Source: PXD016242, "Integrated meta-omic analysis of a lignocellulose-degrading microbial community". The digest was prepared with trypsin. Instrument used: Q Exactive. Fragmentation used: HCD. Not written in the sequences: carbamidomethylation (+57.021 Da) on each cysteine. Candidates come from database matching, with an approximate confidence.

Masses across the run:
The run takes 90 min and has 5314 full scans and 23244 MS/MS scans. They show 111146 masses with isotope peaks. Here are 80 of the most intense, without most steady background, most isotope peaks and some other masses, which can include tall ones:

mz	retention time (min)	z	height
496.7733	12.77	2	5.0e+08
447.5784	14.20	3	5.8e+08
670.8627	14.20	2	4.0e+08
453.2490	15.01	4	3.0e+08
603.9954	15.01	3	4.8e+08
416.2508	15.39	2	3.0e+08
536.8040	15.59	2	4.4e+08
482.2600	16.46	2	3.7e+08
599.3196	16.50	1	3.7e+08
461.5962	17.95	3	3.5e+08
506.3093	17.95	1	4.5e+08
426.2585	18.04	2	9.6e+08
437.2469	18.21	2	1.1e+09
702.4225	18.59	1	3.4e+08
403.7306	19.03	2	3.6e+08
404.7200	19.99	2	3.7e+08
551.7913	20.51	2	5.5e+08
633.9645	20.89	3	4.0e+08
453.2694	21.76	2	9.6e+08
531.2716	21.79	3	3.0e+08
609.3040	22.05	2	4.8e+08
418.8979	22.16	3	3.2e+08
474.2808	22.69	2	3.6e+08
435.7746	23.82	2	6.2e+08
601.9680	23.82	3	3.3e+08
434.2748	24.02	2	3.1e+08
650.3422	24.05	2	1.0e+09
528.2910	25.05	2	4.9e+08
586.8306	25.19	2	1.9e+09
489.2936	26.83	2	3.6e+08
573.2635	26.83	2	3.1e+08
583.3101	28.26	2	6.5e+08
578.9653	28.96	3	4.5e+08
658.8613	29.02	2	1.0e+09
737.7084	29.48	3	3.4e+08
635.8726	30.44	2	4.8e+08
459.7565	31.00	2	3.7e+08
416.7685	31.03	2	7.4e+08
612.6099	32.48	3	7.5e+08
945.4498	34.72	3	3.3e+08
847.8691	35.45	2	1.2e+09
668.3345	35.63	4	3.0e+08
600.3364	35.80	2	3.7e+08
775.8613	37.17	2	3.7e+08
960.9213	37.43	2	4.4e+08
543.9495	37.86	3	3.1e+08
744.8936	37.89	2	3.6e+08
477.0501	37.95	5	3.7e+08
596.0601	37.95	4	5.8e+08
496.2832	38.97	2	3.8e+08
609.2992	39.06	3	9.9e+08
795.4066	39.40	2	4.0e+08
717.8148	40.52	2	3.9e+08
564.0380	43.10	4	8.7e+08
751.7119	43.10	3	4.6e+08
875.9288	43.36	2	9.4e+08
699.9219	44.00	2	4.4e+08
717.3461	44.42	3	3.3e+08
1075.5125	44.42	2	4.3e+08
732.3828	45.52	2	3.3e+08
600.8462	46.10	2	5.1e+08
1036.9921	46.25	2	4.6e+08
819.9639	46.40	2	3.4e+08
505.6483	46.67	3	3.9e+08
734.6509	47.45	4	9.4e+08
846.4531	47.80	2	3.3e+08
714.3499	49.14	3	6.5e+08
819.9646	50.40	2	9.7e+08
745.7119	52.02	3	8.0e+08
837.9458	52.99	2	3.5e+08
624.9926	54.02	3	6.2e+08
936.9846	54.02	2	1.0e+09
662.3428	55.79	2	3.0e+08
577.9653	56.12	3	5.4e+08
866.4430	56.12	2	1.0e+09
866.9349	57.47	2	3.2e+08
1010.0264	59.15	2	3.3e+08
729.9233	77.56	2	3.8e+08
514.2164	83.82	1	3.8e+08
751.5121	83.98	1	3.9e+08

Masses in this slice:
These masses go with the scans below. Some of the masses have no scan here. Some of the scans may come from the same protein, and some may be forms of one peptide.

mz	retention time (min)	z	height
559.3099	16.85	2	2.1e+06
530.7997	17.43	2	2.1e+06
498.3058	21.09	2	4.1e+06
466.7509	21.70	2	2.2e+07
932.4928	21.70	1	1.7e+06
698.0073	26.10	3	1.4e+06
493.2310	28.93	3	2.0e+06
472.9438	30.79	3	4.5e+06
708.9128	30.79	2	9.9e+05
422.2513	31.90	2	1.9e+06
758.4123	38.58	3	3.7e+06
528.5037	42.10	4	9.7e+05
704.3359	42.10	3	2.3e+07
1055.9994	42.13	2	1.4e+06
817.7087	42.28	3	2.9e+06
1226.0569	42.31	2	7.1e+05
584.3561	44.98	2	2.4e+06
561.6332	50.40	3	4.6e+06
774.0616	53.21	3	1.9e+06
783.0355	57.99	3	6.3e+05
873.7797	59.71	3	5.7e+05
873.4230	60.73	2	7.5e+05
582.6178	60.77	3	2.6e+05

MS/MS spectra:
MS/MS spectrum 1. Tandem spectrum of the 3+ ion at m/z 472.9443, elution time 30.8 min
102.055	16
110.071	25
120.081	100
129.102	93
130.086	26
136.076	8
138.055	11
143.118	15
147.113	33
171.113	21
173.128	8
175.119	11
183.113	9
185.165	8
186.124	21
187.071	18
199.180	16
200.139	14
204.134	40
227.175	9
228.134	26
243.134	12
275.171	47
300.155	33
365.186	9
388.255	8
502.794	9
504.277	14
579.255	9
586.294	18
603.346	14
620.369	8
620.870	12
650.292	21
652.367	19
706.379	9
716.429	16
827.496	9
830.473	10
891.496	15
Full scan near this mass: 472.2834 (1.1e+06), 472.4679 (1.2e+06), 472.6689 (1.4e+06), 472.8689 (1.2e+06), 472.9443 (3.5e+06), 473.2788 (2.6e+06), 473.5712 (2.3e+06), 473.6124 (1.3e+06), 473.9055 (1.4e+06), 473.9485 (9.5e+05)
Annotation: 102.06: immonium E; 129.10: y1-H2O+; 130.09: y1-NH3+; 143.12: a2+; 147.11: y1+; 171.11: b2+; 200.14: y2-H2O+; 300.16: b3+; 365.19: y3+; 502.79: y9++; 620.37: y12-CH4SO++; 620.87: y12-CH4SO++ isotope; 652.37: y12++; 706.38: y6+; 827.50: y8-CH4SO+; 891.50: y8+
Call: LGELLGKEVIM[Oxidation]AK (confidence 99%)

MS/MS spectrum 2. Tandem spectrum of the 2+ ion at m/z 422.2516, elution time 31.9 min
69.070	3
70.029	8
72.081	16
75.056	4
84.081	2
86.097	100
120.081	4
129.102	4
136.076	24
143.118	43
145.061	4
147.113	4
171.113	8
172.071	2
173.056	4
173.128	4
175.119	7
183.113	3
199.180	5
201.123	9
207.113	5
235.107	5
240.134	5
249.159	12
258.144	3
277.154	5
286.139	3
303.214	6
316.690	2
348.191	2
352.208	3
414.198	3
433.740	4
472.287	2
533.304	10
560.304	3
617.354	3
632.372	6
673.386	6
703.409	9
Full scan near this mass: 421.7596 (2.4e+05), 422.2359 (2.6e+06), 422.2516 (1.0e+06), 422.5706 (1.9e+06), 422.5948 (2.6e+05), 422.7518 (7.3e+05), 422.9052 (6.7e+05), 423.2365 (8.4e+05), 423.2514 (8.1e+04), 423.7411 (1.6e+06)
Annotation: no ion series assigned
Call: no reliable match

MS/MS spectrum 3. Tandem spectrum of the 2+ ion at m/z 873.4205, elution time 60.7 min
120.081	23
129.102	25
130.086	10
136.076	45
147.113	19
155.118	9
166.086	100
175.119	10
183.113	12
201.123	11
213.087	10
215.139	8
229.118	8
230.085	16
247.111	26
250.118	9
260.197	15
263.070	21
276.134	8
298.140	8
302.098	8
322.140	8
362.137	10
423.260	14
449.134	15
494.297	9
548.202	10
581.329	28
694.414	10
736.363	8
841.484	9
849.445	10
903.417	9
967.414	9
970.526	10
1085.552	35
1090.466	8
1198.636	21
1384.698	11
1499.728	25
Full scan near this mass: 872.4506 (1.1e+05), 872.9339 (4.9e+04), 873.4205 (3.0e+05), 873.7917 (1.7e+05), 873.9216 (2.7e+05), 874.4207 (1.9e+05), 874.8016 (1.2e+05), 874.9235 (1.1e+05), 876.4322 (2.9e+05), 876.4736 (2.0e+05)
Annotation: 120.08: immonium F; 129.10: y1-H2O+; 130.09: y1-NH3+; 136.08: immonium Y; 147.11: y1+; 183.11: b2-CH4SO+; 201.12: internal-IS; 229.12: internal-ID; 247.11: b2+; 260.20: y2+; 263.07: internal-M[Oxidation]D; 298.14: b3-CH4SO+; 302.10: internal-DGE; 322.14: internal-SAY; 362.14: b3+; 423.26: y3+; 449.13: internal-M[Oxidation]DGE; 494.30: y4+; 548.20: b5+; 581.33: y5+; 694.41: y6+; 841.48: y7+; 970.53: y8+; 1085.55: y9+; 1198.64: y10+; 1384.70: y12+; 1499.73: y13+
Call: VM[Oxidation]DGEIDEFISAYLK (confidence 99%)

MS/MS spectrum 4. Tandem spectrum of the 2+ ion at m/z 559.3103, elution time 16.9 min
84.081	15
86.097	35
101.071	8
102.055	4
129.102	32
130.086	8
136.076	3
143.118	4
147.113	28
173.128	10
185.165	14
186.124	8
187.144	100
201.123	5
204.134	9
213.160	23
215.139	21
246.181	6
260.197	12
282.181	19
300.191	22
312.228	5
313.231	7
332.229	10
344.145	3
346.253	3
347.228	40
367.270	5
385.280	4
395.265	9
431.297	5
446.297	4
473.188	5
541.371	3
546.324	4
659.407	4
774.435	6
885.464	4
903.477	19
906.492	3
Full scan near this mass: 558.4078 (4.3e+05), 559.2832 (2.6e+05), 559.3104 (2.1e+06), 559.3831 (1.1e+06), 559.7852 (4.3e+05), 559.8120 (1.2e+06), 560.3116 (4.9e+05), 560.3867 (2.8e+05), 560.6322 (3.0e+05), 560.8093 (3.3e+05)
Annotation: 84.08: immonium K-NH3; 86.10: immonium L/I; 102.06: immonium E; 129.10: y1-H2O+; 130.09: y1-NH3+; 147.11: y1+; 186.12: y2-H2O+; 187.14: a2+; 204.13: y2+; 215.14: b2+; 332.23: y3+; 344.15: internal-DID; 431.30: y4+; 473.19: internal-EDID; 546.32: y5+; 659.41: y6+; 774.44: y7+; 885.46: y8-H2O+; 903.48: y8+
Call: TIEDIDVKGK (confidence 99%)

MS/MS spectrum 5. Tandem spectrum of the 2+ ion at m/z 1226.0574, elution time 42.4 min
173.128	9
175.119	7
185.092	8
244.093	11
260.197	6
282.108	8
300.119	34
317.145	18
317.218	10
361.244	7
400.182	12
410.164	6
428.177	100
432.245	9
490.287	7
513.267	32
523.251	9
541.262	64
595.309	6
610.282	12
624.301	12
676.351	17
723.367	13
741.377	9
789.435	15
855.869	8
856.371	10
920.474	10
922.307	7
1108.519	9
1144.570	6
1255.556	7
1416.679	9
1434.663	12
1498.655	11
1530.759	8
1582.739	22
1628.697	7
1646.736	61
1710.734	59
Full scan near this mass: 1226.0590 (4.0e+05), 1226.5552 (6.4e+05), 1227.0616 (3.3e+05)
Annotation: 173.13: a2+; 260.20: y2+; 282.11: internal-PSD-H2O; 300.12: internal-PSD; 361.24: y3+; 428.18: internal-PSDQ; 490.29: y4+; 541.26: internal-PSDQI; 610.28: b6-H2O+; 676.35: y6+; 723.37: b7-H2O+; 741.38: b7+; 789.44: y7+; 855.87: y15++; 856.37: y15++ isotope; 1108.52: y10+; 1255.56: y11+; 1434.66: y13-CH4SO+; 1498.66: y13+; 1646.74: y15-CH4SO+; 1710.73: y15+
Call: TVPSDQIPDGWM[Oxidation]GM[Oxidation]DIGEETIK (confidence 90%)

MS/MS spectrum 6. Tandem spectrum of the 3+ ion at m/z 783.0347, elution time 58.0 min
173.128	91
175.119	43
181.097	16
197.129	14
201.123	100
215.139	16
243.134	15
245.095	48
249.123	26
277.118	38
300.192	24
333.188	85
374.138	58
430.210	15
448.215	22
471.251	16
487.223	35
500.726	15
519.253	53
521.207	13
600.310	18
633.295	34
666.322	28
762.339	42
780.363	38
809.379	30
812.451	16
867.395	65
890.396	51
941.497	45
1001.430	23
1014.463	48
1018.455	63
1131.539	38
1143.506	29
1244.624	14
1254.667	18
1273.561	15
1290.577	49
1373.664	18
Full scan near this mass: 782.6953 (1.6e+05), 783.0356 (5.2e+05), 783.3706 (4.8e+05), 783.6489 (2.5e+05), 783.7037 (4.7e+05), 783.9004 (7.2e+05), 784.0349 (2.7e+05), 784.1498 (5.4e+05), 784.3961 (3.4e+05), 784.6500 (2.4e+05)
Annotation: 173.13: a2+; 175.12: y1+; 201.12: b2+; 245.10: internal-PM[Oxidation]; 249.12: internal-FE-CO; 277.12: internal-FE; 300.19: b3+; 333.19: y3+; 448.22: y4+; 519.25: y5+; 600.31: b5+; 666.32: y6+; 780.36: y7+; 867.40: y8+; 1014.46: y9+; 1143.51: y10+; 1290.58: y11+
Call: TVVWNGPM[Oxidation]GVFEFSNFAN[Deamidated]GTR (confidence 95%)

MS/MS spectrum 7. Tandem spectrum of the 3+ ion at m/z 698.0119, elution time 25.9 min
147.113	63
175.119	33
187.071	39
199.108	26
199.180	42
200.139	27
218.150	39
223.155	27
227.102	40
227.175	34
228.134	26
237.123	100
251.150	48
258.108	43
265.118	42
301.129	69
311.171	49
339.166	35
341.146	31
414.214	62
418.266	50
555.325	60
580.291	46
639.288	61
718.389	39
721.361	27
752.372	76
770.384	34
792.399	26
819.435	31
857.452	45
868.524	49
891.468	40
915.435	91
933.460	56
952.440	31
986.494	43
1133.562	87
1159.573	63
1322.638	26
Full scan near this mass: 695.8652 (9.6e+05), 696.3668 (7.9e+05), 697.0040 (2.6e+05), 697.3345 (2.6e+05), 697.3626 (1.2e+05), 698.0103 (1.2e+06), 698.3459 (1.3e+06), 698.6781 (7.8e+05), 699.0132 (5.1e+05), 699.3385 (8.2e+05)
Annotation: 147.11: y1+; 187.07: b2+; 199.11: internal-PE-CO; 200.14: y2-H2O+; 218.15: y2+; 223.16: internal-HL-CO; 227.10: internal-PE; 228.13: internal-GAV; 237.12: internal-TY-CO; 251.15: internal-HL; 258.11: b3+; 265.12: internal-TY; 301.13: internal-YH; 339.17: b4-H2O+; 341.15: internal-PEN; 414.21: internal-YHL; 418.27: y4+; 555.33: y5+; 580.29: y10++; 639.29: b6-H2O+; 718.39: y6+; 752.37: b7-H2O+; 770.38: b7+; 819.44: y7+; 915.44: b8-H2O+; 1159.57: y10+; 1322.64: y11+
Call: EGAVYHLYPENTYHSLAK (confidence 99%)

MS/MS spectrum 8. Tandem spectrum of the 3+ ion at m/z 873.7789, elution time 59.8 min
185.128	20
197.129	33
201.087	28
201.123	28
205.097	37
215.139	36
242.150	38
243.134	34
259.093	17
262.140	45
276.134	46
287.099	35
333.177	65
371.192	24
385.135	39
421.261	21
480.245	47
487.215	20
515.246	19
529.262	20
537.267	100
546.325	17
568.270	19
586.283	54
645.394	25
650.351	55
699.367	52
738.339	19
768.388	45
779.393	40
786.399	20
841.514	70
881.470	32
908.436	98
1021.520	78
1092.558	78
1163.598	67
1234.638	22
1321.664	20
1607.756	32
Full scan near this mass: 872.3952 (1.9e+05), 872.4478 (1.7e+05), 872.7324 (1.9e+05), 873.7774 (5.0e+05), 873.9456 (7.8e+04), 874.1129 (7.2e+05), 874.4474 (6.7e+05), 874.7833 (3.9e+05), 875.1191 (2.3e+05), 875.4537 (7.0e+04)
Annotation: 185.13: internal-AI; 201.09: internal-AE; 201.12: internal-IS; 205.10: internal-GF; 215.14: internal-IE-CO; 242.15: b3+; 243.13: internal-IE; 259.09: internal-EQ[Deamidated]; 262.14: y2+; 276.13: internal-GFA; 287.10: internal-GGGD; 333.18: y3+; 371.19: b4+; 480.25: y4+; 515.25: b6+; 537.27: y5+; 568.27: b7-H2O+; 586.28: b7+; 650.35: y6+; 699.37: b8+; 768.39: b9-H2O+; 779.39: y7+; 786.40: b9+; 881.47: b10-H2O+; 908.44: y8+; 1021.52: y9+; 1092.56: y10+; 1163.60: y11+; 1234.64: y12+; 1321.66: y13+; 1607.76: y17+
Call: AVAESGAISIIGGGDSAAAIEQ[Deamidated]LGFADK (confidence 99%)

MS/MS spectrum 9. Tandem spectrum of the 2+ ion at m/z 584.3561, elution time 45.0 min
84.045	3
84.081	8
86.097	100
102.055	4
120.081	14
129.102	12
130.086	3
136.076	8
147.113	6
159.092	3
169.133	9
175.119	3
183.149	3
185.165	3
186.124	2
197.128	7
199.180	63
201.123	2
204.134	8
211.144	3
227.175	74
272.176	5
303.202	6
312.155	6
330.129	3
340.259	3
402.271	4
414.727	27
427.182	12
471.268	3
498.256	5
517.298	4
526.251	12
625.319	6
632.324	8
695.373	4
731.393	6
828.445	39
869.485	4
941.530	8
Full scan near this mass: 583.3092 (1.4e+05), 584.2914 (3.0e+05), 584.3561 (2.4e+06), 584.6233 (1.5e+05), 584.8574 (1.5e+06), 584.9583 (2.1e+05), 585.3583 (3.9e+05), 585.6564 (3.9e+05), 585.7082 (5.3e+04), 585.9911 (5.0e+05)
Annotation: 84.08: immonium K-NH3; 86.10: immonium L/I; 129.10: y1-H2O+; 130.09: y1-NH3+; 147.11: y1+; 169.13: internal-PV-CO; 183.15: internal-LP-CO; 186.12: y2-H2O+; 197.13: internal-PV; 199.18: a2+; 204.13: y2+; 211.14: internal-LP; 227.18: b2+; 303.20: y3+; 312.16: internal-PVD; 330.13: internal-VDN[Deamidated]; 340.26: b3+; 402.27: y4+; 414.73: y8++; 427.18: internal-PVDN[Deamidated]; 471.27: y9++; 517.30: y5+; 526.25: internal-PVDN[Deamidated]V; 625.32: internal-PVDN[Deamidated]VV; 632.32: y6+; 731.39: y7+; 828.45: y8+; 941.53: y9+
Call: LLLPVDN[Deamidated]VVGK (confidence 99%)

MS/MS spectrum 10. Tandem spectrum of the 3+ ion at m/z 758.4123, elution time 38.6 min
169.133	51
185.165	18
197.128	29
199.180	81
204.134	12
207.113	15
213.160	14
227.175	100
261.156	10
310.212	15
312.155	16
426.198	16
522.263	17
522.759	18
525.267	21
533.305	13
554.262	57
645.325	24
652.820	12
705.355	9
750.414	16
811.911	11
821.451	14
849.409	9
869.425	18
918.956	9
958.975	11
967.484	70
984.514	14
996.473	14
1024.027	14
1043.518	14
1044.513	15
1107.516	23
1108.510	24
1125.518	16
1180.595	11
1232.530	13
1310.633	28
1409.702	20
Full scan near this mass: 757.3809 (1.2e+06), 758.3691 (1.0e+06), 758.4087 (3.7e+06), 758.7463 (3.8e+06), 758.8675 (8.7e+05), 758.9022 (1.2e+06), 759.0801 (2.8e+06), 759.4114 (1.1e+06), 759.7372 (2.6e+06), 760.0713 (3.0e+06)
Relative to scan 9, the neutral mass is about 1105.52 Da heavier. Shared peaks include that scan's b2+. Moved by the same mass, divided by the ion's charge: scan 9's y8++ to 967.48 (y17++ here), y9++ to 1024.03 (y18++ here).
Annotation: 169.13: internal-PV-CO; 197.13: internal-PV; 199.18: a2+; 227.18: b2+; 310.21: internal-LPV; 312.16: internal-PVD; 426.20: internal-PVDN; 525.27: internal-PVDNV; 533.31: y4+; 554.26: y9-H2O++; 645.33: y17+++; 705.36: y12++; 811.91: y14++; 849.41: y7+; 869.43: y15++; 918.96: y16++; 958.98: y17-NH3++; 967.48: y17++; 996.47: y8+; 1024.03: y18++; 1107.52: y9-H2O+; 1108.51: y9-H2O+ isotope; 1125.52: y9+; 1310.63: y11+; 1409.70: y12+
Call: LLLPVDNVVGKEFSNDTERK (confidence 99%)

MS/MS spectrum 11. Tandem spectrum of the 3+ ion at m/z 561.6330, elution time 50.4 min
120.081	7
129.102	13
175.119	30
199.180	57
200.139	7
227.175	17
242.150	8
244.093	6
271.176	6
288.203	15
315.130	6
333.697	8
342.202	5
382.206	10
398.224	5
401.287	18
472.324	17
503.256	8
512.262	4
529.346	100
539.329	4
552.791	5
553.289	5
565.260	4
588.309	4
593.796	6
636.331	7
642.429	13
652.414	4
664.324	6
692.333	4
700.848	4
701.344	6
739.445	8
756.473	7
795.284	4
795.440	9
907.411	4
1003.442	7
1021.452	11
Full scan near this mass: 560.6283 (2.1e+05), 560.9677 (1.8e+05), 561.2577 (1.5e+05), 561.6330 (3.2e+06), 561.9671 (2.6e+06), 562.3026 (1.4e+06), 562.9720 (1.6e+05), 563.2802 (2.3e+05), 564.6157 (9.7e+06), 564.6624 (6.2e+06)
Annotation: no ion series assigned
Call: not identified

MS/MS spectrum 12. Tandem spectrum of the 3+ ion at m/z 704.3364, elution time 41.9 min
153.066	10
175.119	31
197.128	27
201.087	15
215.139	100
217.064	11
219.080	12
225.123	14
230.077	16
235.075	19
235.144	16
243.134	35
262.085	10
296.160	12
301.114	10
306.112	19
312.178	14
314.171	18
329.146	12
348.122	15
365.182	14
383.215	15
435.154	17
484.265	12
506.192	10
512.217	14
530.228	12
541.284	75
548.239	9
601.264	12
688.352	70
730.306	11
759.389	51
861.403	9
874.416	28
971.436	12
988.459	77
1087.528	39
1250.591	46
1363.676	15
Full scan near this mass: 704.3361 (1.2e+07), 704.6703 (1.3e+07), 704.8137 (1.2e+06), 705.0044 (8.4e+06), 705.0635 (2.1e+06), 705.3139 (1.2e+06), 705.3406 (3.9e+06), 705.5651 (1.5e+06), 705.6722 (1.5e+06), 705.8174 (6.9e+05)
Annotation: 175.12: y1+; 201.09: internal-AE; 215.14: a2+; 217.06: internal-SM[Oxidation]-H2O; 219.08: internal-M[Oxidation]A; 225.12: b2-H2O+; 230.08: internal-ND; 235.08: internal-SM[Oxidation]; 243.13: b2+; 296.16: b3-H2O+; 301.11: internal-NDA; 306.11: internal-ASM[Oxidation]; 312.18: y2+; 314.17: b3+; 329.15: internal-VND; 348.12: internal-M[Oxidation]AE; 383.22: y3+; 435.15: internal-SM[Oxidation]AE; 484.27: y4+; 530.23: b5-H2O+; 541.28: y5+; 548.24: b5+; 601.26: b6-H2O+; 688.35: y6+; 730.31: b7-H2O+; 759.39: y7+; 861.40: b8+; 874.42: y8+; 971.44: y9-NH3+; 988.46: y9+; 1087.53: y10+; 1250.59: y11+; 1363.68: y12+
Call: ELASM[Oxidation]AEIYVNDAFGTAHR (confidence 99%)

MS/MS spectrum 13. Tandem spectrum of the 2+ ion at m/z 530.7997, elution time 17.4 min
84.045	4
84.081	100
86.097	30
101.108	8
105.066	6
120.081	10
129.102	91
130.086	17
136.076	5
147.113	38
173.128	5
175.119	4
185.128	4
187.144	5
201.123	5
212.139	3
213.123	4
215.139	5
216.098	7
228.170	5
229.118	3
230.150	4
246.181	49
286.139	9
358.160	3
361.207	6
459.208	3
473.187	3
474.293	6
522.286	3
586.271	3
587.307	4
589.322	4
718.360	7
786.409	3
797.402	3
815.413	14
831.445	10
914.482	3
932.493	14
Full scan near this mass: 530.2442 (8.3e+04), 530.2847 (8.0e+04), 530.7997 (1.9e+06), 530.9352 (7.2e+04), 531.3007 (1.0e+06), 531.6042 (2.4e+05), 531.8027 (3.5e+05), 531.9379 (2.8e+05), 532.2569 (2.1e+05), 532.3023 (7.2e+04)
Annotation: 84.05: immonium E-H2O; 84.08: immonium K-NH3; 86.10: immonium L/I; 101.11: a1+; 129.10: y1-H2O+; 130.09: y1-NH3+; 147.11: y1+; 187.14: internal-TI-CO; 201.12: internal-DI-CO; 212.14: b2-H2O+; 213.12: b2-NH3+; 215.14: internal-TI; 228.17: y2-H2O+; 229.12: internal-DI; 230.15: b2+; 246.18: y2+; 358.16: internal-IED; 361.21: y3+; 459.21: internal-TIED; 473.19: internal-EDID; 474.29: y4+; 522.29: p-NH3++; 587.31: b5+; 589.32: y5+; 718.36: y6+; 797.40: b7-H2O+; 815.41: b7+; 831.45: y7+; 914.48: b8+; 932.49: y8+
Call: KTIEDIDVK (confidence 99%)

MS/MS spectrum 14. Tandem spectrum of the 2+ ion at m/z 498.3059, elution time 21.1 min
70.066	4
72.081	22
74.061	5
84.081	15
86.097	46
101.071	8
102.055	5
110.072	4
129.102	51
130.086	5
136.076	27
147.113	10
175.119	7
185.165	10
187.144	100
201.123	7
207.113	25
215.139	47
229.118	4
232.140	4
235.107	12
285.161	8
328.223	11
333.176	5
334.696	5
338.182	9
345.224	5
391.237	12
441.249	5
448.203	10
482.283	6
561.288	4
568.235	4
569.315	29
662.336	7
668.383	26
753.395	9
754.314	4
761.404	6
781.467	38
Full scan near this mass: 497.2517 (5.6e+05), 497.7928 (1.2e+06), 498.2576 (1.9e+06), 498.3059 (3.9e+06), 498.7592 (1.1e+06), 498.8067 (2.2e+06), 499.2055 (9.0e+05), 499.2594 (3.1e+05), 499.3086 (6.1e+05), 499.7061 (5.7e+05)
Annotation: 72.08: immonium V; 74.06: a1+; 86.10: immonium L/I; 110.07: immonium H; 175.12: y1+; 187.14: a2+; 215.14: b2+; 232.14: y2+; 285.16: y5++; 328.22: b3+; 334.70: y6++; 338.18: internal-SHL; 345.22: y3+; 391.24: y7++; 482.28: y4+; 569.32: y5+; 668.38: y6+; 781.47: y7+
Call: TILVSHLGR (confidence 99%)

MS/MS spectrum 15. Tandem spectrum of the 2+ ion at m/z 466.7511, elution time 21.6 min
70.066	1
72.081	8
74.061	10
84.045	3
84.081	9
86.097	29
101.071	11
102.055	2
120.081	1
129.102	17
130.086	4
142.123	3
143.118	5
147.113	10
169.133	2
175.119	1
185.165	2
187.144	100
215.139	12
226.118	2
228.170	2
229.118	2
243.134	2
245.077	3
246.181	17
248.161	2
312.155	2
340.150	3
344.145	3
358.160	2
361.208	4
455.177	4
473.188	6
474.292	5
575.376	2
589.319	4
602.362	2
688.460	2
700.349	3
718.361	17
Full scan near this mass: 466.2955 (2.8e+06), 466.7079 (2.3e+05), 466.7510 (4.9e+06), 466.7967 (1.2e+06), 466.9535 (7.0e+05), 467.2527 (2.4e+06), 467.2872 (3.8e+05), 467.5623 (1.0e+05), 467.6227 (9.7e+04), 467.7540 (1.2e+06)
Compared with scan 13, this peptide measures about 128.10 Da lighter. Shared peaks include scan 13's y1+, y2+, y3+, y4+, y5+ and y6+.
Annotation: 72.08: immonium V; 74.06: a1+; 84.05: immonium E-H2O; 84.08: immonium K-NH3; 86.10: immonium L/I; 102.06: immonium E; 129.10: y1-H2O+; 130.09: y1-NH3+; 147.11: y1+; 187.14: a2+; 215.14: b2+; 228.17: y2-H2O+; 229.12: internal-DI; 243.13: internal-IE; 245.08: internal-ED; 246.18: y2+; 340.15: internal-IED-H2O; 344.15: internal-DID; 358.16: internal-IED; 361.21: y3+; 473.19: internal-EDID; 474.29: y4+; 589.32: y5+; 700.35: y6-H2O+; 718.36: y6+
Call: TIEDIDVK (confidence 99%)

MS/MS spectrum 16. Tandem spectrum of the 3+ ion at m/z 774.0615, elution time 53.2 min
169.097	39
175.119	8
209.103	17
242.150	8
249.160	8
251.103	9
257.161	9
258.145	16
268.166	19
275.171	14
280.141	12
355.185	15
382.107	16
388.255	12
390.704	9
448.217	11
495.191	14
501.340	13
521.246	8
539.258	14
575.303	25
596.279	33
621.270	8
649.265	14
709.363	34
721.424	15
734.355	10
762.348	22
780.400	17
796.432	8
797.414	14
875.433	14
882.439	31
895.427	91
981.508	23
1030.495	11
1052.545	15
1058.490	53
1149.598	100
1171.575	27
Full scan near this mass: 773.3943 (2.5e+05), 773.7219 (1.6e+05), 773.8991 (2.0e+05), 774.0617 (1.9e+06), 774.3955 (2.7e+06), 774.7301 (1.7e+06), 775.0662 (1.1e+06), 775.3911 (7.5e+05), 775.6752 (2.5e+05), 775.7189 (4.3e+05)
Annotation: no ion series assigned
Call: no peptide assigned

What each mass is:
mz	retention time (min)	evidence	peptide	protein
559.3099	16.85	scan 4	TIEDIDVKGK	pgk
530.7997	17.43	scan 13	KTIEDIDVK	pgk
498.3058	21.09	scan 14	TILVSHLGR	pgk
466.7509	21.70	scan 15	TIEDIDVK	pgk
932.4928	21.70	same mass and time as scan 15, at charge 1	TIEDIDVK	pgk
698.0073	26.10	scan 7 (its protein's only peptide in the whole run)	EGAVYHLYPENTYHSLAK	Sulfatase (A3DBH4) (rests on one peptide)
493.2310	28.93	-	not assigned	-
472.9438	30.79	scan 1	LGELLGKEVIM[Oxidation]AK	pgk
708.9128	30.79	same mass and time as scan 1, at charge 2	LGELLGKEVIM[Oxidation]AK	pgk
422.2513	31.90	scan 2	not assigned	-
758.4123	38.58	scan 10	LLLPVDNVVGKEFSNDTERK	pgk
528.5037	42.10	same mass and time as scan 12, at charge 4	ELASM[Oxidation]AEIYVNDAFGTAHR	pgk
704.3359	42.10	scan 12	ELASM[Oxidation]AEIYVNDAFGTAHR	pgk
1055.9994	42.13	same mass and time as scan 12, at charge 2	ELASM[Oxidation]AEIYVNDAFGTAHR	pgk
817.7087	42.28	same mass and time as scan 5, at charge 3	TVPSDQIPDGWM[Oxidation]GM[Oxidation]DIGEETIK	pgk
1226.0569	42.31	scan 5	TVPSDQIPDGWM[Oxidation]GM[Oxidation]DIGEETIK	pgk
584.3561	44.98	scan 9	LLLPVDN[Deamidated]VVGK	pgk
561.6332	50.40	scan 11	not assigned	-
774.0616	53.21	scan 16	not assigned	-
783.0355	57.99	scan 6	TVVWNGPM[Oxidation]GVFEFSNFAN[Deamidated]GTR	pgk
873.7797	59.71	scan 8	AVAESGAISIIGGGDSAAAIEQ[Deamidated]LGFADK	pgk
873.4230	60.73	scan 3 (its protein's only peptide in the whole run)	VM[Oxidation]DGEIDEFISAYLK	prfB (rests on one peptide)
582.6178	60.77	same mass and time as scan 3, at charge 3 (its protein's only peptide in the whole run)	VM[Oxidation]DGEIDEFISAYLK	prfB (rests on one peptide)

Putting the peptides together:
- Scans 1, 4, 5, 6, 8, 9, 10, 12, 13, 14 and 15: 11 peptides of Phosphoglycerate kinase (pgk, A3DBQ0, Acetivibrio thermocellus). These scans cover residues 7-17, 58-66, 84-96, 137-155, 264-305, 316-336 and 341-368 of its 397 residues.